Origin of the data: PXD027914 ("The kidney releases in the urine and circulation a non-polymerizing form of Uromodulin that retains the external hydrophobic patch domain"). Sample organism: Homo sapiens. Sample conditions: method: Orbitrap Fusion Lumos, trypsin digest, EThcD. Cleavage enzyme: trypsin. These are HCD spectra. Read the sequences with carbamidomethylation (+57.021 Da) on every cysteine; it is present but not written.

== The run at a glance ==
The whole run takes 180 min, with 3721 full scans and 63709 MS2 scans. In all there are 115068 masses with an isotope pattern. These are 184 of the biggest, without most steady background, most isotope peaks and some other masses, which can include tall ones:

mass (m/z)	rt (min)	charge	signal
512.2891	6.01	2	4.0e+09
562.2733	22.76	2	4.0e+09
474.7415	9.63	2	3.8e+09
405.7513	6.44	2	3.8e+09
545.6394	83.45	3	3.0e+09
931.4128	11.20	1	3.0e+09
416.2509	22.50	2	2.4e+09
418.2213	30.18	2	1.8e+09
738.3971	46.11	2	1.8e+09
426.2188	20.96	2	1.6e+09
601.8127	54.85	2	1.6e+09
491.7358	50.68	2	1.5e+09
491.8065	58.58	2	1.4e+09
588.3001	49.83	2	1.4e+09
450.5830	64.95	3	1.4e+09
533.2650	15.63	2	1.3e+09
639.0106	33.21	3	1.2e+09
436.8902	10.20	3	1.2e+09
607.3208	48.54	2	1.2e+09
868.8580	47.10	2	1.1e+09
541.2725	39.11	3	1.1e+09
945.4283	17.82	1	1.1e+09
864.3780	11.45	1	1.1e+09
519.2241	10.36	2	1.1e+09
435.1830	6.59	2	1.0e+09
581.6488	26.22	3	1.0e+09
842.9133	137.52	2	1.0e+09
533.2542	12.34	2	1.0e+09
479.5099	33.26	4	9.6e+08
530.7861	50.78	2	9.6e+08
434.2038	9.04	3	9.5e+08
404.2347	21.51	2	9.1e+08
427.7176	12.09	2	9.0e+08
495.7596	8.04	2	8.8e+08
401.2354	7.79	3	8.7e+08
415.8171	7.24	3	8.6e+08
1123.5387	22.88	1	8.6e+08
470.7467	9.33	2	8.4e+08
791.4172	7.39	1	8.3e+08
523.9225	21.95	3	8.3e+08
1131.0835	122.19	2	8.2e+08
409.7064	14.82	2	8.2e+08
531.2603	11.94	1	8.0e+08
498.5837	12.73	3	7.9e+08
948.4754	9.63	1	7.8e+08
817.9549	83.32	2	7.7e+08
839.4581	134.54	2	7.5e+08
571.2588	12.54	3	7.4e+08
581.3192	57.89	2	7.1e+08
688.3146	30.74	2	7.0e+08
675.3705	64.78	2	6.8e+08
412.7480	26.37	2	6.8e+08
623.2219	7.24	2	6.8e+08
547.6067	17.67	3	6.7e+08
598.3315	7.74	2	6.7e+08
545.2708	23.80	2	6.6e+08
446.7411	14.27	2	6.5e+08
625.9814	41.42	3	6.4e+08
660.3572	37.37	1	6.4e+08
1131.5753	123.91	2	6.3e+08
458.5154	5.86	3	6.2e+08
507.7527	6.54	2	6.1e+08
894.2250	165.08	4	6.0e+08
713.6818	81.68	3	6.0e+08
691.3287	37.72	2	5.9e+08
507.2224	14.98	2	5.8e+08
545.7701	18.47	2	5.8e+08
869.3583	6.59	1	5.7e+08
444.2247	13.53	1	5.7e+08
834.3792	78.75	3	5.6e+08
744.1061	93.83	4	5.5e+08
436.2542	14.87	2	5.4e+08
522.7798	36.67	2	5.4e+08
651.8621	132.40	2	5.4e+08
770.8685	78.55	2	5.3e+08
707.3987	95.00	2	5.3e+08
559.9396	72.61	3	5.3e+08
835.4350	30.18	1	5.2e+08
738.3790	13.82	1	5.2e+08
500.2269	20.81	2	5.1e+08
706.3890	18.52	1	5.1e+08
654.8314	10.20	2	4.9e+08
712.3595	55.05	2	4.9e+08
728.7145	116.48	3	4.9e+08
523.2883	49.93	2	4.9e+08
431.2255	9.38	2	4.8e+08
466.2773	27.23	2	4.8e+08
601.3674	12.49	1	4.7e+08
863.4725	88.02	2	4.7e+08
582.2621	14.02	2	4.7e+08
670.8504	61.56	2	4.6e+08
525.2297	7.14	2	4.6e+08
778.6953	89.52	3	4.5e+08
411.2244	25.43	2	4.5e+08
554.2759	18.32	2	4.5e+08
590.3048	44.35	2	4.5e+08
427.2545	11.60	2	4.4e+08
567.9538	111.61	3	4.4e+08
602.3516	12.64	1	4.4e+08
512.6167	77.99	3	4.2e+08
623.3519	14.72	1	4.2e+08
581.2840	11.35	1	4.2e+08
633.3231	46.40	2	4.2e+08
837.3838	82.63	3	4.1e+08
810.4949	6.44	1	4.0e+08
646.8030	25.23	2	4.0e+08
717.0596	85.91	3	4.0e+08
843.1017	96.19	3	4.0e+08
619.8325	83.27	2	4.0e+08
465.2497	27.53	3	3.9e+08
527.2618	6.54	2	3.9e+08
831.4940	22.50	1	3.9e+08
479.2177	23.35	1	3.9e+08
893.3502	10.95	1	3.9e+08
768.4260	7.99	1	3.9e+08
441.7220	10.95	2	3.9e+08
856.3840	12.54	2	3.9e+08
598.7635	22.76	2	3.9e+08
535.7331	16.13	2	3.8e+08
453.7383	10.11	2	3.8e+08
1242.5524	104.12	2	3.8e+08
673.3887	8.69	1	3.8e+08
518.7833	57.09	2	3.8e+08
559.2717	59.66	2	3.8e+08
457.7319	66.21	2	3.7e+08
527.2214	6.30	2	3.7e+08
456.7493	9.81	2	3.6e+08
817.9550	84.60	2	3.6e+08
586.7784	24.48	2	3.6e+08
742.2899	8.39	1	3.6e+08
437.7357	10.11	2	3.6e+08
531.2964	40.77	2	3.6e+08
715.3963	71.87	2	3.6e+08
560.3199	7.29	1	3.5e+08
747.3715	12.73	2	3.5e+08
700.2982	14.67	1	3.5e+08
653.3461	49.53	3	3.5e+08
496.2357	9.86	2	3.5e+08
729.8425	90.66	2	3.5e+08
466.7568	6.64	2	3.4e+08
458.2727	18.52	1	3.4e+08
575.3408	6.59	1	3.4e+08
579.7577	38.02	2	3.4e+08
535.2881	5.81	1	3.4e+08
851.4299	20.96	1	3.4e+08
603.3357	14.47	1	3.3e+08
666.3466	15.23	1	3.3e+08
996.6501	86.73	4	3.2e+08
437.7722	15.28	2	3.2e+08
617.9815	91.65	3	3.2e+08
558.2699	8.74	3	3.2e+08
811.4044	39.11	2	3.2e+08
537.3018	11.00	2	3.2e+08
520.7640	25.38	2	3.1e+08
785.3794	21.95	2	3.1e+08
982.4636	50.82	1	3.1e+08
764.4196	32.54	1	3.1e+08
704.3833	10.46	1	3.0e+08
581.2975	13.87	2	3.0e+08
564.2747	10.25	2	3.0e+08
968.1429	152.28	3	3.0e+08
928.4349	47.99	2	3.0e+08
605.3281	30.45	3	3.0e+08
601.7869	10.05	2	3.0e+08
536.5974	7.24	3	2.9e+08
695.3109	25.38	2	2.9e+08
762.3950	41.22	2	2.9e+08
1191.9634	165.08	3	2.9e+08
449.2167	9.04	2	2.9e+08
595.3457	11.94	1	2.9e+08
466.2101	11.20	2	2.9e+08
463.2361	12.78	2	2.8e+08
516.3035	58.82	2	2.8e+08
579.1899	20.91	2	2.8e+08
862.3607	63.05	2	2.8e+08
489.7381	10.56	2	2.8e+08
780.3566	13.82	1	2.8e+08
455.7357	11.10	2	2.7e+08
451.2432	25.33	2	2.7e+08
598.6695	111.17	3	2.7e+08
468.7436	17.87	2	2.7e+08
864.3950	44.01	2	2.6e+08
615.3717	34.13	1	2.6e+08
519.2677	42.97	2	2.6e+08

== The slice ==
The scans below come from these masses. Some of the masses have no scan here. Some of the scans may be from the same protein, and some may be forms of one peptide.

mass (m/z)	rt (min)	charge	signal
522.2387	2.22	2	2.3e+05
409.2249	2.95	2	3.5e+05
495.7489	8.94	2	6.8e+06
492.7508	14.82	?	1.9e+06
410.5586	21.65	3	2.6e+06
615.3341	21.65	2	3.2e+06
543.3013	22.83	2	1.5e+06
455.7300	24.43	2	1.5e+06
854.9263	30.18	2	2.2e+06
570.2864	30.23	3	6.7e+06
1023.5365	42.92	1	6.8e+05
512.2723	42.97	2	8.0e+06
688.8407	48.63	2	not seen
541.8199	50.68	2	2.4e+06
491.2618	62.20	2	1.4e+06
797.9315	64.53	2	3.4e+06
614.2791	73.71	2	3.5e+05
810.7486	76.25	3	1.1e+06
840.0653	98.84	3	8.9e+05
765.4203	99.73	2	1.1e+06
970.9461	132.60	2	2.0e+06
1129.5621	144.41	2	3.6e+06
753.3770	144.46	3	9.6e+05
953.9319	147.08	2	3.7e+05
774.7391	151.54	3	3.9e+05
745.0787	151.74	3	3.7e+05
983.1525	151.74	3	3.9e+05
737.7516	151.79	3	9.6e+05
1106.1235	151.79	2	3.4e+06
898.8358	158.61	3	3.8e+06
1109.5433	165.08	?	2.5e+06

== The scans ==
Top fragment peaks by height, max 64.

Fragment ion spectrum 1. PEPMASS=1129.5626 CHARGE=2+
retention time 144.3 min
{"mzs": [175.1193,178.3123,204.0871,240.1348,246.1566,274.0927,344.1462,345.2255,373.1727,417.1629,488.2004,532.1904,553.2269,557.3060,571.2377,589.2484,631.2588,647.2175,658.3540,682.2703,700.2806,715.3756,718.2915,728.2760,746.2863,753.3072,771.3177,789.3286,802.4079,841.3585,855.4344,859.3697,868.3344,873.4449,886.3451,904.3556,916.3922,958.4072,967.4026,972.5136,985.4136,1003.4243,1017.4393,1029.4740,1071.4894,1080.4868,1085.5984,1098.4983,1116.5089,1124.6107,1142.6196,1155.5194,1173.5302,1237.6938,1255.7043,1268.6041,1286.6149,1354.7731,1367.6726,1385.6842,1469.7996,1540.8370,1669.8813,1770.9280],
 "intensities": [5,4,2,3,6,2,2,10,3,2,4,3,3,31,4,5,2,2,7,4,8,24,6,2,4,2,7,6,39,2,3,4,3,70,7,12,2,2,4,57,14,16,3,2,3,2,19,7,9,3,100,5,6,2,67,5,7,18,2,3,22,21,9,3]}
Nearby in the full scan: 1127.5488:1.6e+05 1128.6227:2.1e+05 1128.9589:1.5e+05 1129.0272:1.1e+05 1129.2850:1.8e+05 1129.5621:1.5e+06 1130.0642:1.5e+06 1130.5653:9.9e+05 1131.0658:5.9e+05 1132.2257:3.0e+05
Putative peptide: GSLDDTEADVLGLVASGTPDVAR, probability 99%
Source protein: Glutathione hydrolase 6 (GGT6, Q6P531)
Peak annotations: 175.1193 [y1], 240.1348 [b3-H2O], 246.1566 [y2], 344.1462 [internal-LDD], 345.2255 [y3], 373.1727 [b4], 417.1629 [internal-DTEA], 488.2004 [b5], 557.3060 [y5], 571.2377 [b6-H2O], 589.2484 [b6], 658.3540 [y6], 700.2806 [b7-H2O], 715.3756 [y7], 718.2915 [b7], 771.3177 [b8-H2O], 789.3286 [b8], 802.4079 [y8], 855.4344 [y9-H2O], 873.4449 [y9], 886.3451 [b9-H2O], 904.3556 [b9], 972.5136 [y10], 985.4136 [b10-H2O], 1003.4243 [b10], 1085.5984 [y11], 1098.4983 [b11-H2O], 1116.5089 [b11], 1124.6107 [y12-H2O], 1142.6196 [y12], 1155.5194 [b12-H2O], 1173.5302 [b12], 1237.6938 [y13-H2O], 1255.7043 [y13], 1268.6041 [b13-H2O], 1286.6149 [b13], 1354.7731 [y14], 1367.6726 [b14-H2O], 1385.6842 [b14], 1469.7996 [y15], 1540.8370 [y16], 1669.8813 [y17], 1770.9280 [y18]

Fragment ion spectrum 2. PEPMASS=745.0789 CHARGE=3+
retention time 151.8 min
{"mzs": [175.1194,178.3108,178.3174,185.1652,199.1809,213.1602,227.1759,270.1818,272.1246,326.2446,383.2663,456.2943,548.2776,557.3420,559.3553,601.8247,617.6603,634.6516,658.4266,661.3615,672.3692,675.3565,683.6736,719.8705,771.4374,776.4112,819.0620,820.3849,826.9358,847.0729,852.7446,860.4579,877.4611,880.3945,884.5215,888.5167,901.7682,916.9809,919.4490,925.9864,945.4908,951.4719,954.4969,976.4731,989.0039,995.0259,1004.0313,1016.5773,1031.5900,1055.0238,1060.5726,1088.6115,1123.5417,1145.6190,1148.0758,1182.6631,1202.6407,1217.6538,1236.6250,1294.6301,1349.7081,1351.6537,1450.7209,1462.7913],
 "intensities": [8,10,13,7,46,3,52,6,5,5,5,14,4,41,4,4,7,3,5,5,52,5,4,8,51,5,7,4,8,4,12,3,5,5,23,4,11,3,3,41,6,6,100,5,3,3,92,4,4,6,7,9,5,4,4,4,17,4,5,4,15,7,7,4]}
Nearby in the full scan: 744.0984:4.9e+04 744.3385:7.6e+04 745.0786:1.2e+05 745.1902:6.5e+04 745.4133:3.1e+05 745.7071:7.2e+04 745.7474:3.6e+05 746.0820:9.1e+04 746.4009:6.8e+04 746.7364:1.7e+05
Putative peptide: none found

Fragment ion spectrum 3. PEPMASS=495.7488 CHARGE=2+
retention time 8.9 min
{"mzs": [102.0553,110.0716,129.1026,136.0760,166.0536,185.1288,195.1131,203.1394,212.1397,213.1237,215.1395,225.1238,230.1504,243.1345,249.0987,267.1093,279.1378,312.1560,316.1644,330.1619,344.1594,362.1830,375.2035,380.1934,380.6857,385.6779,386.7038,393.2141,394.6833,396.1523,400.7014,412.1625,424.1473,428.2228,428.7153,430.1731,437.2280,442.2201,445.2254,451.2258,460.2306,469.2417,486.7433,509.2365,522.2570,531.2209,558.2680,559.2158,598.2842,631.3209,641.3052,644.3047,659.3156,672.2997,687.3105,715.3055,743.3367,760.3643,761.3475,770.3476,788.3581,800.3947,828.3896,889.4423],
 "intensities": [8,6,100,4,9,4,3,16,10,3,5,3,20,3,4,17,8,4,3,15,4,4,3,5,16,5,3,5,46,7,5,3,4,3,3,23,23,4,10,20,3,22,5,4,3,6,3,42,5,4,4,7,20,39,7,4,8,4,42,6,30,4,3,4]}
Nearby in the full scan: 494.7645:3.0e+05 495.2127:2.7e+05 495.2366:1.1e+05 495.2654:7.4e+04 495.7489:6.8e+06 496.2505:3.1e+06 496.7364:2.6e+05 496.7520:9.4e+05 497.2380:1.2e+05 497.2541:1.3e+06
Putative peptide: TKYEHELA, probability 99%
Source protein: Keratin, type I cytoskeletal 16 (KRT16, P08779) (or a close relative), a common contaminant
Peak annotations: 102.0553 [immonium E], 110.0716 [immonium H], 136.0760 [immonium Y], 185.1288 [y2-H2O], 203.1394 [y2], 212.1397 [b2-H2O], 213.1237 [b2-NH3], 215.1395 [internal-EL-CO], 225.1238 [internal-EL-H2O], 230.1504 [b2], 243.1345 [internal-EL], 249.0987 [internal-EH-H2O], 267.1093 [internal-EH], 330.1619 [b5²⁺], 362.1830 [internal-HEL-H2O], 375.2035 [b3-H2O], 380.1934 [internal-HEL], 385.6779 [b6-H2O²⁺], 393.2141 [b3], 394.6833 [b6²⁺], 396.1523 [internal-EHE], 412.1625 [internal-YEH-H2O], 430.1731 [internal-YEH], 442.2201 [b7-H2O²⁺], 445.2254 [y7²⁺], 451.2258 [b7²⁺], 469.2417 [y4], 486.7433 [parent-H2O²⁺], 509.2365 [internal-EHEL], 522.2570 [b4], 558.2680 [internal-KYEH], 559.2158 [internal-YEHE], 598.2842 [y5], 631.3209 [a5], 641.3052 [b5-H2O], 659.3156 [b5], 743.3367 [y6-H2O], 760.3643 [a6], 761.3475 [y6], 770.3476 [b6-H2O], 788.3581 [b6], 889.4423 [y7]

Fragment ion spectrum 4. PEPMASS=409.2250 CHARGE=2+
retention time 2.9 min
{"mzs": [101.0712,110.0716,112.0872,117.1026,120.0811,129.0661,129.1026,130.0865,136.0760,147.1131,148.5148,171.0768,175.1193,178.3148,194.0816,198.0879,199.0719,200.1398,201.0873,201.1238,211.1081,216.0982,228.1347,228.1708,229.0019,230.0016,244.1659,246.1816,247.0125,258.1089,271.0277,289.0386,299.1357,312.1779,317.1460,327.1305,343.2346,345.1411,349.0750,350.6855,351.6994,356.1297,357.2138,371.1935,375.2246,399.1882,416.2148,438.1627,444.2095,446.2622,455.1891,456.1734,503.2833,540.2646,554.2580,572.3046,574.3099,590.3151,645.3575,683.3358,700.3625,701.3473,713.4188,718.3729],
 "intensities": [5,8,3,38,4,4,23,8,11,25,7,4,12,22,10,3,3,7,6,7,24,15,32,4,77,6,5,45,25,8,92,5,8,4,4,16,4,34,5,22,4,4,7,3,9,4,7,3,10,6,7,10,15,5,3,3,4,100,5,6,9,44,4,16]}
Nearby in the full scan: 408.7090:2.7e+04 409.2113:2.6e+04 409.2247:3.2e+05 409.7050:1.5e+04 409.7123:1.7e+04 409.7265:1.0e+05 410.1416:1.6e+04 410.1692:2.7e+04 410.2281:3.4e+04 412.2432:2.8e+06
Putative peptide: VQSGAEVK, probability 99%
Source protein: Immunoglobulin heavy variable 1-69D (IGHV1-69D, A0A0B4J2H0) (or a close relative)
Peak annotations: 101.0712 [immonium Q], 129.0661 [internal-GA], 129.1026 [y1-H2O], 130.0865 [y1-NH3], 147.1131 [y1], 198.0879 [internal-QS-H2O], 200.1398 [a2], 201.0873 [internal-AE], 211.1081 [b2-NH3], 216.0982 [internal-QS], 228.1347 [b2], 228.1708 [y2-H2O], 246.1816 [y2], 258.1089 [internal-GAE], 345.1411 [internal-SGAE], 350.6855 [y7-H2O²⁺], 357.2138 [y3-H2O], 375.2246 [y3], 446.2622 [y4], 503.2833 [y5], 554.2580 [b6-H2O], 572.3046 [y6-H2O], 590.3151 [y6], 700.3625 [y7-H2O], 701.3473 [y7-NH3], 718.3729 [y7]

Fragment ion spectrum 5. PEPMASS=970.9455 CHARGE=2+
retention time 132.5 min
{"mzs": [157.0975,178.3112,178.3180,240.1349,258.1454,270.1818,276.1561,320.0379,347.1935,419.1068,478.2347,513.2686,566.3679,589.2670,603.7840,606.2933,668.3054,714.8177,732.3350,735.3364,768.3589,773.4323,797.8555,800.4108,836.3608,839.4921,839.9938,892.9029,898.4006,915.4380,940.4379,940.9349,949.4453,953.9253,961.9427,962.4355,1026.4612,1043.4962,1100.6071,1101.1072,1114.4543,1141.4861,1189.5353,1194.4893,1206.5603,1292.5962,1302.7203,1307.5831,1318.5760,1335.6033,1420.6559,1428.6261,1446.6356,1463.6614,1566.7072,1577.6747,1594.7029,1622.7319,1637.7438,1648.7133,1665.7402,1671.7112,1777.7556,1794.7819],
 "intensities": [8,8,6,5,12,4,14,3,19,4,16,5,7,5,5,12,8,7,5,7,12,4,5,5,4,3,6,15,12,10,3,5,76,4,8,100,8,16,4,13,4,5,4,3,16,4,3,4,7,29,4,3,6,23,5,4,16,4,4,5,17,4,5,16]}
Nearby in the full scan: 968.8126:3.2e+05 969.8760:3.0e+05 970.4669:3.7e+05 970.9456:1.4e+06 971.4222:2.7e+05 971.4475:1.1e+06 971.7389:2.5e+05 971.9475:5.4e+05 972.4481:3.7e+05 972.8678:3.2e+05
Putative peptide: [Carbamyl]-ILNEMRDQYEQMAEK, probability 80% or other, probability 20%
Source protein: Keratin, type I cytoskeletal 16 (KRT16, P08779) (or a close relative), a common contaminant, if the peptide is right
Peak annotations: 157.0975 [b1], 258.1454 [y2-H2O], 270.1818 [b2], 276.1561 [y2], 347.1935 [y3], 478.2347 [y4], 513.2686 [b4], 589.2670 [y5-NH3], 603.7840 [b9²⁺], 606.2933 [y5], 668.3054 [b10²⁺], 714.8177 [y11²⁺], 732.3350 [b11²⁺], 735.3364 [y6], 797.8555 [b12²⁺], 800.4108 [b6], 836.3608 [y13²⁺], 892.9029 [y14²⁺], 898.4006 [y7], 915.4380 [b7], 961.9427 [parent-H2O²⁺], 962.4355 [parent-NH3²⁺], 1026.4612 [y8], 1043.4962 [b8], 1141.4861 [y9], 1189.5353 [b9-NH3], 1206.5603 [b9], 1318.5760 [b10-NH3], 1335.6033 [b10], 1428.6261 [y11], 1446.6356 [b11-NH3], 1463.6614 [b11], 1566.7072 [a12], 1577.6747 [b12-NH3], 1594.7029 [b12], 1637.7438 [a13], 1648.7133 [b13-NH3], 1665.7402 [b13], 1671.7112 [y13], 1777.7556 [b14-NH3], 1794.7819 [b14]

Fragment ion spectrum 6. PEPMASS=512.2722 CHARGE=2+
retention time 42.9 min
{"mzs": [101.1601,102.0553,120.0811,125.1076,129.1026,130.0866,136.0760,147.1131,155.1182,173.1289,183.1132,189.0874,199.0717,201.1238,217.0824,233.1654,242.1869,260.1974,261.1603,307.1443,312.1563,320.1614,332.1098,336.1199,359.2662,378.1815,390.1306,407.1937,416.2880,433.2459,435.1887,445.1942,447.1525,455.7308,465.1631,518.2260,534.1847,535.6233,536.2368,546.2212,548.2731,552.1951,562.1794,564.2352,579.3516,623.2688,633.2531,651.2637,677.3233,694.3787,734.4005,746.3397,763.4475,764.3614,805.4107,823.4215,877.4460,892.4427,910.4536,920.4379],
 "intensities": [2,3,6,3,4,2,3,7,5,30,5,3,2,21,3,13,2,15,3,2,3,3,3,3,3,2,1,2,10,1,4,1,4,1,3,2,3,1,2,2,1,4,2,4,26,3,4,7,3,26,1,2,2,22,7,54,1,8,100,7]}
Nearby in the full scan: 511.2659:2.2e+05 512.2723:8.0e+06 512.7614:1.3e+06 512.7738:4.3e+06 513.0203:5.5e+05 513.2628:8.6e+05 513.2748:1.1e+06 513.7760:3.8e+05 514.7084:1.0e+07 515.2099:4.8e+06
Putative peptide: LSEDYGVLK, probability 99%
Source protein: Peroxiredoxin-2 (PRDX2, P32119)
Peak annotations: 102.0553 [immonium E], 129.1026 [y1-H2O], 130.0866 [y1-NH3], 136.0760 [immonium Y], 147.1131 [y1], 173.1289 [a2], 183.1132 [b2-H2O], 189.0874 [internal-SE-CO], 199.0717 [internal-SE-H2O], 201.1238 [b2], 217.0824 [internal-SE], 242.1869 [y2-H2O], 260.1974 [y2], 312.1563 [b3-H2O], 320.1614 [internal-YGV], 332.1098 [internal-SED], 336.1199 [internal-DYG], 359.2662 [y3], 416.2880 [y4], 433.2459 [internal-YGVL], 435.1887 [internal-DYGV], 445.1942 [b4], 455.7308 [y8²⁺], 465.1631 [internal-EDYG], 579.3516 [y5], 694.3787 [y6], 746.3397 [b7-H2O], 805.4107 [y7-H2O], 823.4215 [y7], 892.4427 [y8-H2O], 910.4536 [y8]

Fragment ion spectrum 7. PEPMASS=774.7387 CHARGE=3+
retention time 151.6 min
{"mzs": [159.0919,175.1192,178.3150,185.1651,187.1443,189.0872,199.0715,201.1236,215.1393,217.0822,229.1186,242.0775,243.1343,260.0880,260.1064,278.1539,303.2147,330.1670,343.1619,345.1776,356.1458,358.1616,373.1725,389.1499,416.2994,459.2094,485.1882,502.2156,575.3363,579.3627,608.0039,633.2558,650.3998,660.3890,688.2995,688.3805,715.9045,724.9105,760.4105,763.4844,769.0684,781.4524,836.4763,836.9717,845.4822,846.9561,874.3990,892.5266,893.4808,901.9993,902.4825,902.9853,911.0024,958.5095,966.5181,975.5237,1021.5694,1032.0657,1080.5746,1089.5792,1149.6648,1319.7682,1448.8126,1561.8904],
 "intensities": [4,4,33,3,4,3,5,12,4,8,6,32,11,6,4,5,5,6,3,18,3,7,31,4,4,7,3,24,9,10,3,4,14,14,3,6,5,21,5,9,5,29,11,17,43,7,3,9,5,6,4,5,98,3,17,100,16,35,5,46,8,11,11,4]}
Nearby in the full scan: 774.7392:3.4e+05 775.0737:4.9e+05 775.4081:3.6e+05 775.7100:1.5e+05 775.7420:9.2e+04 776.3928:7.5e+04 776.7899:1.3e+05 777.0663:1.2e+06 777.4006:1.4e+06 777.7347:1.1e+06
Putative peptide: [Carbamyl]-TDLEMQIEGLKEELAYLRK, probability 85% or other, probability 15%
Source protein: Keratin, type I cytoskeletal 16 (KRT16, P08779) (or a close relative), a common contaminant
Peak annotations: 201.1236 [internal-DL-CO], 215.1393 [internal-LE-CO], 229.1186 [internal-DL], 242.0775 [b2-H2O], 243.1343 [internal-LE], 260.0880 [b2], 260.1064 [internal-MQ], 303.2147 [y2], 345.1776 [a3], 358.1616 [internal-DLE], 373.1725 [b3], 389.1499 [internal-EMQ], 416.2994 [y3], 502.2156 [b4], 575.3363 [y9²⁺], 579.3627 [y4], 633.2558 [b5], 650.3998 [y5], 660.3890 [y11²⁺], 688.3805 [y17³⁺], 715.9045 [y12-H2O²⁺], 724.9105 [y12²⁺], 763.4844 [y6], 769.0684 [parent-NH3³⁺], 781.4524 [y13²⁺], 836.4763 [y14-H2O²⁺], 836.9717 [y14-NH3²⁺], 845.4822 [y14²⁺], 874.3990 [b7], 892.5266 [y7], 901.9993 [y15-H2O²⁺], 902.4825 [y15-NH3²⁺], 902.9853 [y15-NH3²⁺ iso1], 911.0024 [y15²⁺], 966.5181 [y16-H2O²⁺], 975.5237 [y16²⁺], 1021.5694 [y8], 1032.0657 [y17²⁺], 1080.5746 [y18-H2O²⁺], 1089.5792 [y18²⁺], 1149.6648 [y9], 1319.7682 [y11], 1448.8126 [y12], 1561.8904 [y13]

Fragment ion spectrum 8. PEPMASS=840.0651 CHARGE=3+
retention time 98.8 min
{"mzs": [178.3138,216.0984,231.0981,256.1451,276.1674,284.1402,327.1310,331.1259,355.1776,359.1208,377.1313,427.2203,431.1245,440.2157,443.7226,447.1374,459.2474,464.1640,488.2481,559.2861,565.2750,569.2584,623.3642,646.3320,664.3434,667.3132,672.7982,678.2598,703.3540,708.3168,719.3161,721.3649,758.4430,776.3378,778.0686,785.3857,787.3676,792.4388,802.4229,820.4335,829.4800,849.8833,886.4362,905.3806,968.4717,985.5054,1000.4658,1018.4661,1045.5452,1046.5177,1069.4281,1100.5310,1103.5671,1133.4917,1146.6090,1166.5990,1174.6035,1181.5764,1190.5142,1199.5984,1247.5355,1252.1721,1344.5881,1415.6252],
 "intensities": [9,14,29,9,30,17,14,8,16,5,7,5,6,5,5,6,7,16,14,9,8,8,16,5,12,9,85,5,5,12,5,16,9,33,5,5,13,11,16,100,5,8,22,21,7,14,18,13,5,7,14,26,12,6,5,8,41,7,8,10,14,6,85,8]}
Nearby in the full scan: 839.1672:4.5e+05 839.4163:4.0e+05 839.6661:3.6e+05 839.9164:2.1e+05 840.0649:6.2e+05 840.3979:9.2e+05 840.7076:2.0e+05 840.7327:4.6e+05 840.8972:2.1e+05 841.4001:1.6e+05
Putative peptide: EGAHGLVGVPWAPGGDLEGCAPDTR, probability 99%
Source protein: E3 ubiquitin-protein ligase RNF149 (RNF149, Q8NC42)
Peak annotations: 256.1451 [internal-PW-CO], 276.1674 [y2], 284.1402 [internal-PW], 327.1310 [internal-PGGD], 355.1776 [internal-PWA], 440.2157 [internal-PGGDL], 459.2474 [b10²⁺], 488.2481 [y4], 559.2861 [y5], 565.2750 [b6], 569.2584 [internal-PGGDLE], 646.3320 [b7-H2O], 664.3434 [b7], 672.7982 [y13²⁺], 703.3540 [b8-H2O], 708.3168 [y14²⁺], 719.3161 [y6], 721.3649 [b8], 776.3378 [y7], 792.4388 [a9], 802.4229 [b9-H2O], 820.4335 [b9], 849.8833 [y16²⁺], 905.3806 [y8], 1018.4661 [y9], 1103.5671 [b11], 1133.4917 [y10], 1146.6090 [a12], 1174.6035 [b12], 1190.5142 [y11], 1247.5355 [y12], 1344.5881 [y13], 1415.6252 [y14]

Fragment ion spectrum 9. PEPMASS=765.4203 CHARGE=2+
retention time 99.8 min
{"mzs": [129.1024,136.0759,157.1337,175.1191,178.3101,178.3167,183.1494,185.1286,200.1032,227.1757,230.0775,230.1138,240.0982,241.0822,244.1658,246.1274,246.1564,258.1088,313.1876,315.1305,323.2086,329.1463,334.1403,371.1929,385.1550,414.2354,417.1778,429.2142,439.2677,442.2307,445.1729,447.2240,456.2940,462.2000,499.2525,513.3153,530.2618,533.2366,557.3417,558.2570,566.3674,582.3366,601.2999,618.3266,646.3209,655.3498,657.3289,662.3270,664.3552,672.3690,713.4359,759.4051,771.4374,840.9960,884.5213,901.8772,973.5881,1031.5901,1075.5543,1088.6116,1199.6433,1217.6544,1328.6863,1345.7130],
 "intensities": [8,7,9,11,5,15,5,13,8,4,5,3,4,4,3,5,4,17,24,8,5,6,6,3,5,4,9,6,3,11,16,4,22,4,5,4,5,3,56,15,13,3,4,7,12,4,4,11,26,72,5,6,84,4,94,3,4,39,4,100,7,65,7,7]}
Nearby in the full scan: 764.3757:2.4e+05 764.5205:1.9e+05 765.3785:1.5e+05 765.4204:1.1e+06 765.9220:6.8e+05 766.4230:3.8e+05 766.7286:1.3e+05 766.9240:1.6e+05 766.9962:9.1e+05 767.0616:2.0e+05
Putative peptide: LAQEGFLVDTPLAR, probability 99%
Source protein: Glutathione hydrolase 6 (GGT6, Q6P531)
Peak annotations: 157.1337 [a2], 175.1191 [y1], 185.1286 [b2], 200.1032 [internal-AQ], 230.1138 [internal-QE-CO], 240.0982 [internal-QE-H2O], 246.1564 [y2], 258.1088 [internal-QE], 313.1876 [b3], 315.1305 [internal-QEG], 329.1463 [internal-AQE], 334.1403 [internal-EGF], 414.2354 [a4], 439.2677 [y4-NH3], 442.2307 [b4], 447.2240 [internal-EGFL], 456.2940 [y4], 462.2000 [internal-QEGF], 499.2525 [b5], 557.3417 [y5], 618.3266 [a6], 646.3209 [b6], 664.3552 [y12-H2O²⁺], 672.3690 [y6], 759.4051 [b7], 771.4374 [y7], 884.5213 [y8], 1031.5901 [y9], 1088.6116 [y10], 1199.6433 [y11-H2O], 1217.6544 [y11], 1328.6863 [y12-NH3], 1345.7130 [y12]

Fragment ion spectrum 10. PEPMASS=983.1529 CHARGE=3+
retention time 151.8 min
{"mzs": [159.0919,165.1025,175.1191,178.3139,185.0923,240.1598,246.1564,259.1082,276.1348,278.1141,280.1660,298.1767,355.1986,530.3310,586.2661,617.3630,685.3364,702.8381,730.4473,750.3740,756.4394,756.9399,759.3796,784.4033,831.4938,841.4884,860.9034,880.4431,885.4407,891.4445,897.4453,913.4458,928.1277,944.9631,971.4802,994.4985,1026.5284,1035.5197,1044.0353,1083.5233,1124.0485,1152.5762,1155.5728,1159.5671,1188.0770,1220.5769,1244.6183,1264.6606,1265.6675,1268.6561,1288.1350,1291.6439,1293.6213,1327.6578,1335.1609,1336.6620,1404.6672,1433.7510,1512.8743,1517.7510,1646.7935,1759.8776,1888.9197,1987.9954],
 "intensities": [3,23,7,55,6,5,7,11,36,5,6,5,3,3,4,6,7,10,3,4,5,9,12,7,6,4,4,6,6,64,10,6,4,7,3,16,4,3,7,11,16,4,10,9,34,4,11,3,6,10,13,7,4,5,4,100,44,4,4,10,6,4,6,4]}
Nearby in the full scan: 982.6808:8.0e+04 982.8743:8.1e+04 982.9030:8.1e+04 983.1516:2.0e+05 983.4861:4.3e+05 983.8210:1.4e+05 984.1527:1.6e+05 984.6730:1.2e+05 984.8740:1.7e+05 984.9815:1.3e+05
Putative peptide: FQPSLGACVVELELPSHWFSQASTTR, probability 99%
Source protein: Transmembrane protein 132A (TMEM132A, Q24JP5)
Peak annotations: 159.0919 [immonium W], 175.1191 [y1], 185.0923 [internal-PS], 259.1082 [b2-NH3], 276.1348 [b2], 280.1660 [internal-PSL-H2O], 298.1767 [internal-PSL], 355.1986 [internal-PSLG], 586.2661 [internal-PSLGAC], 702.8381 [y12²⁺], 750.3740 [y7], 759.3796 [y13²⁺], 880.4431 [y15²⁺], 891.4445 [y24³⁺], 897.4453 [y8], 944.9631 [y16²⁺], 994.4985 [y17²⁺], 1035.5197 [y18-NH3²⁺], 1044.0353 [y18²⁺], 1083.5233 [y9], 1124.0485 [y19²⁺], 1159.5671 [y20²⁺], 1188.0770 [y21²⁺], 1220.5769 [y10], 1244.6183 [y22²⁺], 1288.1350 [y23²⁺], 1404.6672 [y12], 1517.7510 [y13], 1646.7935 [y14], 1759.8776 [y15], 1888.9197 [y16], 1987.9954 [y17]

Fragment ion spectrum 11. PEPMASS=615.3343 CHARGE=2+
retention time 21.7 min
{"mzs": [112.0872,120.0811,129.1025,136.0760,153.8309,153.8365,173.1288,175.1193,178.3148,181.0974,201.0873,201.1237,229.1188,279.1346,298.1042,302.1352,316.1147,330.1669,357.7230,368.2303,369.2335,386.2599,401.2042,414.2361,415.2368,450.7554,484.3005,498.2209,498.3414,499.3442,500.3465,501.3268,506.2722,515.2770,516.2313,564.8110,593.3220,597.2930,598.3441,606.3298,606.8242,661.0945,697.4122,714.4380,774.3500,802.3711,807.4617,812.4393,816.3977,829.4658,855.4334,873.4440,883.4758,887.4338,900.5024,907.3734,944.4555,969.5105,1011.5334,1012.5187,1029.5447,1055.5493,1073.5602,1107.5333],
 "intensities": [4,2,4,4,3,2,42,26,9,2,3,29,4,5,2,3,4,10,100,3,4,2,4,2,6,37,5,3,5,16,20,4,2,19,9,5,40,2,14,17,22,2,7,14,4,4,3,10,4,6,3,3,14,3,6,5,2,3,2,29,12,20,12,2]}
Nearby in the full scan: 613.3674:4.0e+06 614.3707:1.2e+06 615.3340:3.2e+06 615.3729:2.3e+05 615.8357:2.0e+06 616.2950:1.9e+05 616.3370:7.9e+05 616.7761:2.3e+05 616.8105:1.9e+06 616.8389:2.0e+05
Putative peptide: TVEADVNGLRR, probability 99%
Source protein: Keratin, type I cytoskeletal 16 (KRT16, P08779) (or a close relative), a common contaminant
Peak annotations: 112.0872 [immonium R-NH3], 173.1288 [a2], 175.1193 [y1], 201.0873 [internal-EA], 201.1237 [b2], 229.1188 [internal-VE], 298.1042 [internal-EAD-H2O], 316.1147 [internal-EAD], 330.1669 [b3], 357.7230 [y6²⁺], 401.2042 [b4], 415.2368 [y7²⁺], 450.7554 [y8²⁺], 484.3005 [y4-NH3], 498.2209 [b5-H2O], 501.3268 [y4], 506.2722 [y9-H2O²⁺], 515.2770 [y9²⁺], 516.2313 [b5], 564.8110 [y10²⁺], 597.2930 [b6-H2O], 598.3441 [y5-NH3], 606.3298 [parent-H2O²⁺], 606.8242 [parent-NH3²⁺], 697.4122 [y6-NH3], 714.4380 [y6], 812.4393 [y7-NH3], 829.4658 [y7], 883.4758 [y8-NH3], 900.5024 [y8], 1011.5334 [y9-H2O], 1012.5187 [y9-NH3], 1029.5447 [y9], 1055.5493 [b10]

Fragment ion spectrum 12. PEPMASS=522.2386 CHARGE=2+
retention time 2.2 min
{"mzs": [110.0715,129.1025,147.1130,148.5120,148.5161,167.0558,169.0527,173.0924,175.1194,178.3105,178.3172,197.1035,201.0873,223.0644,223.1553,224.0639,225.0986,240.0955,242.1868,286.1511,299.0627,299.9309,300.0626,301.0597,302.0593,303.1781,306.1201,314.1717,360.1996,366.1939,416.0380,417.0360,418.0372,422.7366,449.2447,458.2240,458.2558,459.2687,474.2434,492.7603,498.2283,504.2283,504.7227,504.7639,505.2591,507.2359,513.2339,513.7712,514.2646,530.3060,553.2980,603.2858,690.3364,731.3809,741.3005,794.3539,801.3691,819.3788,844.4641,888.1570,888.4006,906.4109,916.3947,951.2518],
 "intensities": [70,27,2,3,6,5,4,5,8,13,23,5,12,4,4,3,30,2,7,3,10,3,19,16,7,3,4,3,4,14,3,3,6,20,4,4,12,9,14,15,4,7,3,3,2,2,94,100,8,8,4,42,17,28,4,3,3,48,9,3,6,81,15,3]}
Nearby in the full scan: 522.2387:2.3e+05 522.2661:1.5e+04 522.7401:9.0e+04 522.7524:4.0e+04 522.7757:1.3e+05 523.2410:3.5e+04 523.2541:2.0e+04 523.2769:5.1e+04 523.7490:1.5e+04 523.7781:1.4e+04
Putative peptide: HSECAGVGAR, probability 99%
Source protein: Multiple epidermal growth factor-like domains protein 8 (MEGF8, Q7Z7M0)
Peak annotations: 110.0715 [immonium H], 175.1194 [y1], 197.1035 [a2], 225.0986 [b2], 286.1511 [y3-NH3], 303.1781 [y3], 459.2687 [y5], 513.2339 [parent-H2O²⁺], 530.3060 [y6], 690.3364 [y7], 741.3005 [b7], 801.3691 [y8-H2O], 819.3788 [y8], 888.4006 [y9-H2O], 906.4109 [y9]

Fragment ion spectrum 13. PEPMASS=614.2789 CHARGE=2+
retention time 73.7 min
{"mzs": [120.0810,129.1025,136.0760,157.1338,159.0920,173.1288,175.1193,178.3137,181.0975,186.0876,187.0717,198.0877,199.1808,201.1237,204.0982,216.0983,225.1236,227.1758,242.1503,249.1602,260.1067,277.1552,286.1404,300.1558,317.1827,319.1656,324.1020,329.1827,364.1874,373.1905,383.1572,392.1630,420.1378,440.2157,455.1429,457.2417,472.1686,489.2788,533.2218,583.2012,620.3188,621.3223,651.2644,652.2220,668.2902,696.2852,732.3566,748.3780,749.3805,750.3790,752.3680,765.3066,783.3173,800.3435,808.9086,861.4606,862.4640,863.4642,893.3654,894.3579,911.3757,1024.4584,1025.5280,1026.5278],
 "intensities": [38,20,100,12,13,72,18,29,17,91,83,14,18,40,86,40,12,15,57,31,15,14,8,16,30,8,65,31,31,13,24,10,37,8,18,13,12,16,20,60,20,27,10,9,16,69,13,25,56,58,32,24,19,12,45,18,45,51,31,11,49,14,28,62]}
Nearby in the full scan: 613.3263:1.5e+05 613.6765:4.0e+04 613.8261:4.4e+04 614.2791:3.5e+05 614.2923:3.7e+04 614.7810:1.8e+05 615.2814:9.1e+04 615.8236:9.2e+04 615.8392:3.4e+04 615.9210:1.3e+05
Putative peptide: YCMQLSQIQG, probability 99%
Source protein: Keratin, type I cytoskeletal 16 (KRT16, P08779) (or a close relative), a common contaminant
Peak annotations: 136.0760 [immonium Y], 186.0876 [y2-H2O], 187.0717 [y2-NH3], 204.0982 [y2], 300.1558 [y3-NH3], 317.1827 [y3], 324.1020 [b2], 329.1827 [internal-QLS], 373.1905 [internal-MQL], 420.1378 [internal-CMQ], 455.1429 [b3], 457.2417 [internal-QLSQ], 533.2218 [internal-CMQL], 583.2012 [b4], 668.2902 [a5], 696.2852 [b5], 765.3066 [b6-H2O], 783.3173 [b6], 893.3654 [b7-H2O], 894.3579 [b7-NH3], 911.3757 [b7], 1024.4584 [b8]

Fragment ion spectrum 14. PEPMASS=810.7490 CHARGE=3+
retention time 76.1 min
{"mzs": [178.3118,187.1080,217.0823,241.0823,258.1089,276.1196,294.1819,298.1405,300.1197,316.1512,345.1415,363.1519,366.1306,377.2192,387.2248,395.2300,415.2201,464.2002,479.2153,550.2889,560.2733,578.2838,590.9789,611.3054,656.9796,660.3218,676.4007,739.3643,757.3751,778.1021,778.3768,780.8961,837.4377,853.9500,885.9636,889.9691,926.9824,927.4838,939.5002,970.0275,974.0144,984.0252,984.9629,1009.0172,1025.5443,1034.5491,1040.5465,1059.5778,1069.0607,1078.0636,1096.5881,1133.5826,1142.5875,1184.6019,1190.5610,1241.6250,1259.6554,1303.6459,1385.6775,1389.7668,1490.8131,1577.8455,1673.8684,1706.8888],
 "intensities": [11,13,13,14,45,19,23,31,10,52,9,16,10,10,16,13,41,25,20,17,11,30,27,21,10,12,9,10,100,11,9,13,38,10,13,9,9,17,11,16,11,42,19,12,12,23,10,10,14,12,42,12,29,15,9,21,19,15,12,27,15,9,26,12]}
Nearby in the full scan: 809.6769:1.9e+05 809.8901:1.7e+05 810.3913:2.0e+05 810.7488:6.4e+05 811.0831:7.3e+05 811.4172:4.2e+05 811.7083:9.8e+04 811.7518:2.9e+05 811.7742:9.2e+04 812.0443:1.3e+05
Putative peptide: VSEVYPEKEELKELPPVTSEQ, probability 99%
Source protein: Solute carrier family 2, facilitated glucose transporter member 5 (SLC2A5, P22732)
Peak annotations: 187.1080 [b2], 217.0823 [internal-SE], 258.1089 [y2-H2O], 276.1196 [y2], 294.1819 [internal-PPV], 298.1405 [b3-H2O], 316.1512 [b3], 345.1415 [y3-H2O], 363.1519 [y3], 387.2248 [a4], 395.2300 [internal-PPVT], 415.2201 [b4], 464.2002 [y4], 479.2153 [internal-SEVY], 550.2889 [a5], 560.2733 [b5-H2O], 578.2838 [b5], 611.3054 [internal-PPVTSE], 660.3218 [y6], 739.3643 [y7-H2O], 757.3751 [y7], 780.8961 [b13²⁺], 837.4377 [b14²⁺], 885.9636 [b15²⁺], 926.9824 [y16²⁺], 927.4838 [y16²⁺ iso1], 984.0252 [b17²⁺], 1025.5443 [b18-H2O²⁺], 1034.5491 [b18²⁺], 1069.0607 [b19-H2O²⁺], 1078.0636 [b19²⁺], 1133.5826 [b20-H2O²⁺], 1142.5875 [b20²⁺], 1190.5610 [b10], 1303.6459 [b11], 1673.8684 [b14]

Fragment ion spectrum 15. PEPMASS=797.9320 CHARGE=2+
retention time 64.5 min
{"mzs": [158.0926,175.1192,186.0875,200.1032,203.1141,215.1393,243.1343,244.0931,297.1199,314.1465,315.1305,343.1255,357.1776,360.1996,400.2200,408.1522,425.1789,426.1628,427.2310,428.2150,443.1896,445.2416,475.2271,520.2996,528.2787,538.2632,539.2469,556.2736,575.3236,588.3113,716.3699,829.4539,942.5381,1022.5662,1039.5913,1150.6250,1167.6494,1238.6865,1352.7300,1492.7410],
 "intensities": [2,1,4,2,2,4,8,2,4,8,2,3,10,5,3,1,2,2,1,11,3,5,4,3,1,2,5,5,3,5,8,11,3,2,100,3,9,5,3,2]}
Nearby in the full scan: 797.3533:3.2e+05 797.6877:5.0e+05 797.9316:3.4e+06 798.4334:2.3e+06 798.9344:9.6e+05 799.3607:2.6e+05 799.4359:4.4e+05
Putative peptide: IENAQPILQIDNAR, probability 99%
Source protein: Keratin, type I cytoskeletal 16 (KRT16, P08779) (or a close relative), a common contaminant
Peak annotations: 158.0926 [y1-NH3], 175.1192 [y1], 186.0875 [internal-NA], 200.1032 [internal-AQ], 215.1393 [a2], 243.1343 [b2], 244.0931 [internal-EN], 297.1199 [internal-ENA-H2O], 314.1465 [internal-NAQ], 315.1305 [internal-ENA], 357.1776 [b3], 360.1996 [y3], 400.2200 [a4], 428.2150 [b4], 443.1896 [internal-ENAQ], 475.2271 [y4], 520.2996 [y9²⁺], 528.2787 [a5], 538.2632 [b5-H2O], 539.2469 [b5-NH3], 556.2736 [b5], 575.3236 [y10-H2O²⁺], 588.3113 [y5], 716.3699 [y6], 829.4539 [y7], 942.5381 [y8], 1022.5662 [y9-NH3], 1039.5913 [y9], 1150.6250 [y10-NH3], 1167.6494 [y10], 1238.6865 [y11], 1352.7300 [y12]

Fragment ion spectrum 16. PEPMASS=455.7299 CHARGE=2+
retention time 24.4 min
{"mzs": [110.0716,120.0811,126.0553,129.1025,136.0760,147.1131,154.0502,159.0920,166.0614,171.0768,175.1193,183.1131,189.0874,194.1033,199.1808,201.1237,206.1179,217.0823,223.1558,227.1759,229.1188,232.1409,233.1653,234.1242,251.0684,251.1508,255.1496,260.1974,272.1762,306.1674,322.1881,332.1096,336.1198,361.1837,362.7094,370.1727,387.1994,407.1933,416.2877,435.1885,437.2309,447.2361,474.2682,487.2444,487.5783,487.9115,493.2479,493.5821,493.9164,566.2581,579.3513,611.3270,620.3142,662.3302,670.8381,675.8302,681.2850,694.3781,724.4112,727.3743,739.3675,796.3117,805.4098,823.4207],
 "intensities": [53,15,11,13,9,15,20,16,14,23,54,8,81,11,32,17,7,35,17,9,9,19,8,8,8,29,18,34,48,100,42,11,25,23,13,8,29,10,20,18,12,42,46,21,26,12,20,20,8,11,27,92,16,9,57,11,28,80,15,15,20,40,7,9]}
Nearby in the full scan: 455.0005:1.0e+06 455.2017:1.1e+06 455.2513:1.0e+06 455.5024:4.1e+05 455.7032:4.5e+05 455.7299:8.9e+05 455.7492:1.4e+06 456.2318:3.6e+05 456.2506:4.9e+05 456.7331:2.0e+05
Relative to scan 6, this peptide measures about 113.08 Da lighter. The peaks in common include scan 6's y1, y2, y4, y5, y6 and y7. Moved by the same mass: that scan's b4 to 332.1096 (b3 here).
Putative peptide: SEDYGVLK, probability 99%
Source protein: Peroxiredoxin-2 (PRDX2, P32119)
Peak annotations: 129.1025 [y1-H2O], 136.0760 [immonium Y], 147.1131 [y1], 189.0874 [a2], 217.0823 [b2], 260.1974 [y2], 332.1096 [b3], 336.1198 [internal-DYG], 416.2877 [y4], 435.1885 [internal-DYGV], 579.3513 [y5], 694.3781 [y6], 805.4098 [y7-H2O], 823.4207 [y7]

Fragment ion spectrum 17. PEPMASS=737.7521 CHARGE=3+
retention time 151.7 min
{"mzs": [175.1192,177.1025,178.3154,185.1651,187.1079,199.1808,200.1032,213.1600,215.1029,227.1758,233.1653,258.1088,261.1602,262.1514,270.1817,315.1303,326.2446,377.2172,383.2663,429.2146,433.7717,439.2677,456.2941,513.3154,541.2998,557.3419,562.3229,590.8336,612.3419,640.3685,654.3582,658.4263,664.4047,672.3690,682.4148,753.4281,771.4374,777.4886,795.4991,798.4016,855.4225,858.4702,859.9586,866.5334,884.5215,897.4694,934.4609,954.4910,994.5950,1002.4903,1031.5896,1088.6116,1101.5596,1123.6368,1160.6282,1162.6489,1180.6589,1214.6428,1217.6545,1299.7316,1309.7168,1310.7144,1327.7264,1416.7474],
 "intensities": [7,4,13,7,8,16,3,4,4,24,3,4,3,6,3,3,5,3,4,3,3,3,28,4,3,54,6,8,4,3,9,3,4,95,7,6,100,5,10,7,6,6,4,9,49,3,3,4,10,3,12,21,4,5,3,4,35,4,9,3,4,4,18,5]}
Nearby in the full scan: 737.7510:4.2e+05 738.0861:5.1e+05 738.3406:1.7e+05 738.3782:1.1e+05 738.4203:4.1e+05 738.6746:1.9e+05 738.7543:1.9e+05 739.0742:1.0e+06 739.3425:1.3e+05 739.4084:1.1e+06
Against scan 9, this peptide measures about 681.41 Da heavier. Shared peaks include that scan's y4, y5, y6, y7, y8, y9, y10 and y11. Moved by the same mass: scan 9's b2 to 866.5334 (b9 here), b3 to 994.5950 (b10 here), b4 to 1123.6368 (b11 here), b5 to 1180.6589 (b12 here), b6 to 1327.7264 (b13 here).
Putative peptide: LLVGPTTLAQEGFLVDTPLAR, probability 99%
Source protein: Glutathione hydrolase 6 (GGT6, Q6P531)
Peak annotations: 175.1192 [y1], 185.1651 [internal-LV-CO], 187.1079 [internal-VD-CO], 199.1808 [a2], 200.1032 [internal-AQ], 213.1600 [internal-LV], 215.1029 [internal-VD], 227.1758 [b2], 233.1653 [internal-FL-CO], 258.1088 [internal-QE], 261.1602 [internal-FL], 270.1817 [internal-LVG], 315.1303 [internal-QEG], 326.2446 [b3], 377.2172 [y7-H2O²⁺], 383.2663 [b4], 439.2677 [y4-NH3], 456.2941 [y4], 557.3419 [y5], 654.3582 [y6-H2O], 664.4047 [b7-H2O], 672.3690 [y6], 682.4148 [b7], 753.4281 [y7-H2O], 771.4374 [y7], 777.4886 [b8-H2O], 795.4991 [b8], 866.5334 [b9], 884.5215 [y8], 994.5950 [b10], 1031.5896 [y9], 1088.6116 [y10], 1123.6368 [b11], 1162.6489 [b12-H2O], 1180.6589 [b12], 1217.6545 [y11], 1299.7316 [a13], 1309.7168 [b13-H2O], 1310.7144 [b13-H2O iso1], 1327.7264 [b13], 1416.7474 [y13]

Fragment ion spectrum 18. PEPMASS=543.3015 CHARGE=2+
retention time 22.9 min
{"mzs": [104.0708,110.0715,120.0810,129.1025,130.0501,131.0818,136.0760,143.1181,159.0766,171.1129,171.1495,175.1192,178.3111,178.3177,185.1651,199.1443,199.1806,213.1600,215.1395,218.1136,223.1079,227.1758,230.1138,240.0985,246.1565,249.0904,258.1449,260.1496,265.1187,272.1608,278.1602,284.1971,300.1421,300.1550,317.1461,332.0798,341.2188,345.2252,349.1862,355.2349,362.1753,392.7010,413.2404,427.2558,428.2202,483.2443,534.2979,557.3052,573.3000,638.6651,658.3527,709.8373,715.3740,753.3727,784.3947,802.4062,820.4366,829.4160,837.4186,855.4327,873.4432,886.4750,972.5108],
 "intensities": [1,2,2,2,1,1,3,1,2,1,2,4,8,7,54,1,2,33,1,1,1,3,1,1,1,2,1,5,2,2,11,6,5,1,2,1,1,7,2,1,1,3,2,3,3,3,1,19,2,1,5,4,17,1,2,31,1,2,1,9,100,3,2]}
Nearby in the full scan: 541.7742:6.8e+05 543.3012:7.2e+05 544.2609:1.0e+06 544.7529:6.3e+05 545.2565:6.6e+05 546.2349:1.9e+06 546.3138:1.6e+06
Against scan 1, the neutral mass is about 1172.52 Da lighter. Recurring here: scan 1's y2, y3, y5, y6, y7, y8, y9 and y10. Shifted by that mass: scan 1's b14 to 213.1600 (b2 here).
Putative peptide: LVASGTPDVAR, probability 99%
Source protein: Glutathione hydrolase 6 (GGT6, Q6P531)
Peak annotations: 131.0818 [internal-AS-CO], 143.1181 [internal-VA-CO], 159.0766 [internal-AS], 171.1129 [internal-VA], 175.1192 [y1], 185.1651 [a2], 213.1600 [b2], 246.1565 [y2], 258.1449 [internal-VAS], 284.1971 [b3], 317.1461 [internal-ASGT], 345.2252 [y3], 349.1862 [y7-H2O²⁺], 392.7010 [y8-H2O²⁺], 428.2202 [y9-H2O²⁺], 534.2979 [parent-H2O²⁺], 557.3052 [y5], 658.3527 [y6], 715.3740 [y7], 784.3947 [y8-H2O], 802.4062 [y8], 855.4327 [y9-H2O], 873.4432 [y9], 972.5108 [y10]

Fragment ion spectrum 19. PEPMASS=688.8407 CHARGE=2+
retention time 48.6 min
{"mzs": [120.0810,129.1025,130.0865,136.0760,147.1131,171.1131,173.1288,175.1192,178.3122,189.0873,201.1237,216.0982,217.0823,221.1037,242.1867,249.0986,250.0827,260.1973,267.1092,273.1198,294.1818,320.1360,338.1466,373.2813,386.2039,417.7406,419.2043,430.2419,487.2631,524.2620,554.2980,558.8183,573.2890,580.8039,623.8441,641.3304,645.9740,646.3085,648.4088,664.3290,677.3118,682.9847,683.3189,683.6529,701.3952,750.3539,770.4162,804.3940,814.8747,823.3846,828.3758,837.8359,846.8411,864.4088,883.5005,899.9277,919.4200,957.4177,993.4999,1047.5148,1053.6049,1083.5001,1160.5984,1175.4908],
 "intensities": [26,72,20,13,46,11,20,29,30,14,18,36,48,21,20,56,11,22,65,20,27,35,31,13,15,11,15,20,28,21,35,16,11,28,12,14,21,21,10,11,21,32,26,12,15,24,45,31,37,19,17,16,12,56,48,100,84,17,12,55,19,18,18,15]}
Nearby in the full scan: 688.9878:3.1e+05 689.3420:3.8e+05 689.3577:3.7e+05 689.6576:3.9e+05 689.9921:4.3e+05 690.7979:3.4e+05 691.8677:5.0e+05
Putative peptide: SEIKDYSPYFK, probability 99%
Source protein: Keratin, type I cytoskeletal 16 (KRT16, P08779) (or a close relative), a common contaminant
Peak annotations: 120.0810 [immonium F], 129.1025 [y1-H2O], 130.0865 [y1-NH3], 136.0760 [immonium Y], 147.1131 [y1], 189.0873 [a2], 217.0823 [b2], 294.1818 [y2], 524.2620 [y8²⁺], 554.2980 [y4], 573.2890 [b5], 580.8039 [y9²⁺], 641.3304 [y5], 804.3940 [y6], 823.3846 [b7], 919.4200 [y7], 1047.5148 [y8], 1083.5001 [b9], 1160.5984 [y9]

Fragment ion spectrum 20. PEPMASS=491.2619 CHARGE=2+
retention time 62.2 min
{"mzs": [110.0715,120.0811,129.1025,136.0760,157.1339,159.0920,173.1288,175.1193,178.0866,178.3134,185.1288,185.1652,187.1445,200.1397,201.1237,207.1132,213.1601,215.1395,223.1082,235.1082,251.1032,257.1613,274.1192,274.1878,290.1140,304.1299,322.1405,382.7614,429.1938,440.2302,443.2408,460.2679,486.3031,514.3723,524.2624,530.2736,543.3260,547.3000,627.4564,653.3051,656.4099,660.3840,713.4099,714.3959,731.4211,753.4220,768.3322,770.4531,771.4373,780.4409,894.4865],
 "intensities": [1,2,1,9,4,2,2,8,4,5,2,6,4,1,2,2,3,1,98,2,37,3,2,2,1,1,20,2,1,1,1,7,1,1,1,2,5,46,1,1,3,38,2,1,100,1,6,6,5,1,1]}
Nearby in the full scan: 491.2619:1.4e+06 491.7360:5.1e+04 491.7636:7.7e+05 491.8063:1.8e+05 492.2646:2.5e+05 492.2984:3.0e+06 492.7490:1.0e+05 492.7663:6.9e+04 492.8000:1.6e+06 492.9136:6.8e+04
Putative peptide: SYAISWVR, probability 99%
Source protein: Immunoglobulin heavy variable 1-69D (IGHV1-69D, A0A0B4J2H0) (or a close relative)
Peak annotations: 136.0760 [immonium Y], 157.1339 [internal-AI-CO], 159.0920 [immonium W], 173.1288 [internal-IS-CO], 175.1193 [y1], 185.1288 [internal-AI], 201.1237 [internal-IS], 207.1132 [internal-YA-CO], 223.1082 [a2], 235.1082 [internal-YA], 251.1032 [b2], 257.1613 [y2-NH3], 274.1192 [internal-SW], 274.1878 [y2], 304.1299 [b3-H2O], 322.1405 [b3], 443.2408 [y3-NH3], 460.2679 [y3], 530.2736 [y4-NH3], 547.3000 [y4], 660.3840 [y5], 713.4099 [y6-H2O], 714.3959 [y6-NH3], 731.4211 [y6], 894.4865 [y7]

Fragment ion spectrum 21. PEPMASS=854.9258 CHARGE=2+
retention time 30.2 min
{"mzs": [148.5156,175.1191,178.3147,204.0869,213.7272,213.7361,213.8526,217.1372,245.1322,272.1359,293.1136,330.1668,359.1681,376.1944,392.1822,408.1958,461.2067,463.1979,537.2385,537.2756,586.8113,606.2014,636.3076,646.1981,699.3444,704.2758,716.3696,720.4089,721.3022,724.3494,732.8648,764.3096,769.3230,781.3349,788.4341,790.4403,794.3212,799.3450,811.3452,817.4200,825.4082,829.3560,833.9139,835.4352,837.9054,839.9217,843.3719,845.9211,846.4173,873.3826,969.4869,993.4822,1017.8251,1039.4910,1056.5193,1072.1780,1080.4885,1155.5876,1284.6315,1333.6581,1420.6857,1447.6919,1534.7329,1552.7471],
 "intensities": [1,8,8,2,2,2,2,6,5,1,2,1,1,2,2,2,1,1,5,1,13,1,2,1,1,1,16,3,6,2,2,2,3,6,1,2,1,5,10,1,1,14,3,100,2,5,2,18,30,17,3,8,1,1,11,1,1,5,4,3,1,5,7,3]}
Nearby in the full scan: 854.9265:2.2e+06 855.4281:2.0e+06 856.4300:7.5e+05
Putative peptide: MIYEVSNRPSGVSNR, probability 99%
Source protein: Immunoglobulin lambda variable 2-14 (IGLV2-14, P01704)
Peak annotations: 175.1191 [y1], 217.1372 [a2], 245.1322 [b2], 272.1359 [y2-NH3], 293.1136 [internal-YE], 359.1681 [y3-NH3], 376.1944 [y3], 392.1822 [internal-YEV], 408.1958 [b3], 537.2385 [b4], 537.2756 [y10²⁺], 586.8113 [y11²⁺], 636.3076 [b5], 699.3444 [y7-NH3], 716.3696 [y7], 724.3494 [y13-NH3²⁺], 732.8648 [y13²⁺], 845.9211 [parent-H2O²⁺], 846.4173 [parent-NH3²⁺], 969.4869 [y9-NH3], 993.4822 [b8], 1056.5193 [y10-NH3], 1155.5876 [y11-NH3], 1284.6315 [y12-NH3], 1333.6581 [b12], 1420.6857 [b13], 1447.6919 [y13-NH3], 1534.7329 [b14]

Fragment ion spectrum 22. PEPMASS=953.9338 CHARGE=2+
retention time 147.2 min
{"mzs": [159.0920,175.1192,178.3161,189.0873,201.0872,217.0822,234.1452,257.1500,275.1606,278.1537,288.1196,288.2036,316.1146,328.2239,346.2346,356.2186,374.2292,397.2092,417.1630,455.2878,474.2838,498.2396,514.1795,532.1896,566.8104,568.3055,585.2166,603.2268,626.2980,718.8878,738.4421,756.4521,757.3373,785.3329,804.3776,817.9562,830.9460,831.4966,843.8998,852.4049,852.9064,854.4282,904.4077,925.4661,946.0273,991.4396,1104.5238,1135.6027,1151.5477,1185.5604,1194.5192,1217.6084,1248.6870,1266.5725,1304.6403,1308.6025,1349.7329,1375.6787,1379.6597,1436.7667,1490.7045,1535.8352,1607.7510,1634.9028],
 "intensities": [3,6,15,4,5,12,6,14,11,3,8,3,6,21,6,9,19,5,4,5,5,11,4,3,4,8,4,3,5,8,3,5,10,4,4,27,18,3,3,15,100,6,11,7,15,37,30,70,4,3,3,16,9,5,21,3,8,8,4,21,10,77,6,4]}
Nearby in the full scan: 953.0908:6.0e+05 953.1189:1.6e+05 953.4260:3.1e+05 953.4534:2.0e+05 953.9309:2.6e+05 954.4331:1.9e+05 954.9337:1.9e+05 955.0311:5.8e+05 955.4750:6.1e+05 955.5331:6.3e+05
Putative peptide: SEAEDASLLSFMQGYMK, probability 99%
Source protein: Apolipoprotein C-III (APOC3, P02656)
Peak annotations: 189.0873 [a2], 217.0822 [b2], 278.1537 [y2], 288.1196 [b3], 316.1146 [internal-AED], 417.1630 [b4], 498.2396 [y4], 514.1795 [b5-H2O], 532.1896 [b5], 585.2166 [b6-H2O], 603.2268 [b6], 626.2980 [y5], 757.3373 [y6], 785.3329 [b8-H2O], 904.4077 [y7], 991.4396 [y8], 1104.5238 [y9], 1217.6084 [y10], 1304.6403 [y11], 1375.6787 [y12], 1490.7045 [y13]

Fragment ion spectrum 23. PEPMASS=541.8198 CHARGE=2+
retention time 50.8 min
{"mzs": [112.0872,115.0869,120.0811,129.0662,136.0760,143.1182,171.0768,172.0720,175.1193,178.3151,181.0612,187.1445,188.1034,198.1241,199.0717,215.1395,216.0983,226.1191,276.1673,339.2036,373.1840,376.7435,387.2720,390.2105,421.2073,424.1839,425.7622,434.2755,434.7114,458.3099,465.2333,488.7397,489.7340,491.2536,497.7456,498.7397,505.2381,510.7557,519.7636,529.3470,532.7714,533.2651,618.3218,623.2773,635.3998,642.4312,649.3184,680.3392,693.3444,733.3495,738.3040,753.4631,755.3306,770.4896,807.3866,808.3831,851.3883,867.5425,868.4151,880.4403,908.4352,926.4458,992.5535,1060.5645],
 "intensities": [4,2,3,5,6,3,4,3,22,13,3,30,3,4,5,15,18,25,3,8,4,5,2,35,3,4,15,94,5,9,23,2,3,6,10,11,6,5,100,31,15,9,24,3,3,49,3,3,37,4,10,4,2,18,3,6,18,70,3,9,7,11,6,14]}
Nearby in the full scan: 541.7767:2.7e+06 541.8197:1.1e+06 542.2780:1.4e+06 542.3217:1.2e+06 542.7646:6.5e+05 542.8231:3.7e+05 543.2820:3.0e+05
Putative peptide: TNPQLAAVLR, probability 99%
Source protein: Glutathione hydrolase 6 (GGT6, Q6P531)
Peak annotations: 112.0872 [immonium R-NH3], 175.1193 [y1], 188.1034 [a2], 199.0717 [b2-NH3], 216.0983 [b2], 339.2036 [internal-PQL], 387.2720 [y3], 424.1839 [b4-NH3], 425.7622 [y8-NH3²⁺], 434.2755 [y8²⁺], 458.3099 [y4], 529.3470 [y5], 642.4312 [y6], 753.4631 [y7-NH3], 770.4896 [y7], 867.5425 [y8]

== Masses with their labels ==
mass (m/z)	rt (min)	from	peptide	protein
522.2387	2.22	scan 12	HSECAGVGAR	MEGF8
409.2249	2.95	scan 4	VQSGAEVK	IGHV1-69D (or a close relative)
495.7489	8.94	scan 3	TKYEHELA	KRT16 (or a close relative), a contaminant
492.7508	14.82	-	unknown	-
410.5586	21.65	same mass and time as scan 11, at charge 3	TVEADVNGLRR	KRT16 (or a close relative), a contaminant
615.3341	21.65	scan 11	TVEADVNGLRR	KRT16 (or a close relative), a contaminant
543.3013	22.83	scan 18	LVASGTPDVAR	GGT6
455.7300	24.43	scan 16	SEDYGVLK	PRDX2
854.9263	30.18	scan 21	MIYEVSNRPSGVSNR	IGLV2-14
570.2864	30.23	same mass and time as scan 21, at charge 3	MIYEVSNRPSGVSNR	IGLV2-14
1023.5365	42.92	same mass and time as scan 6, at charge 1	LSEDYGVLK	PRDX2
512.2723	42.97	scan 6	LSEDYGVLK	PRDX2
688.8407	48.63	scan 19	SEIKDYSPYFK	KRT16 (or a close relative), a contaminant
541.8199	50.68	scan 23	TNPQLAAVLR	GGT6
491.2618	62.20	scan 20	SYAISWVR	IGHV1-69D (or a close relative)
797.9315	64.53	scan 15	IENAQPILQIDNAR	KRT16 (or a close relative), a contaminant
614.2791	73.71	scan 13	YCMQLSQIQG	KRT16 (or a close relative), a contaminant
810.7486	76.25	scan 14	VSEVYPEKEELKELPPVTSEQ	SLC2A5
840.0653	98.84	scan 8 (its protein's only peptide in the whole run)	EGAHGLVGVPWAPGGDLEGCAPDTR	RNF149 (rests on one peptide)
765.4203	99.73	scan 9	LAQEGFLVDTPLAR	GGT6
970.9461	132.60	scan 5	[Carbamyl]-ILNEMRDQYEQMAEK (uncertain)	KRT16 (or a close relative), a contaminant, if the peptide is right
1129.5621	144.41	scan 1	GSLDDTEADVLGLVASGTPDVAR	GGT6
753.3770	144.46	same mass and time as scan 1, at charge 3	GSLDDTEADVLGLVASGTPDVAR	GGT6
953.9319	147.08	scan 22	SEAEDASLLSFMQGYMK	APOC3
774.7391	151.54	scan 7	[Carbamyl]-TDLEMQIEGLKEELAYLRK	KRT16 (or a close relative), a contaminant
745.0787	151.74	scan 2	unknown	-
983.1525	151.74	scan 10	FQPSLGACVVELELPSHWFSQASTTR	TMEM132A
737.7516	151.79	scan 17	LLVGPTTLAQEGFLVDTPLAR	GGT6
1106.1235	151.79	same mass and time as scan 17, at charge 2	LLVGPTTLAQEGFLVDTPLAR	GGT6
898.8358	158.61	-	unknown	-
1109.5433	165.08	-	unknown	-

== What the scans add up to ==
- Scans 1, 9, 17, 18 and 23: 5 peptides of Glutathione hydrolase 6 (GGT6, Q6P531). These scans cover residues 201-221, 250-259 and 406-428 of its 493 residues.
- Scans 3, 7, 11, 13, 15 and 19: 6 peptides of Keratin, type I cytoskeletal 16 (KRT16, P08779), a common contaminant. These scans cover residues 159-169, 183-196, 204-211, 215-225, 235-253 and 368-377 of its 473 residues. Scan 5 may belong here too.
- Scans 4 and 20: 2 peptides of Immunoglobulin heavy variable 1-69D (IGHV1-69D, A0A0B4J2H0). These scans cover residues 24-31 and 50-57 of its 117 residues. Each could also come from a close relative.
- Scans 6 and 16: 2 peptides of Peroxiredoxin-2 (PRDX2, P32119). These scans cover residues 111-119 of its 198 residues.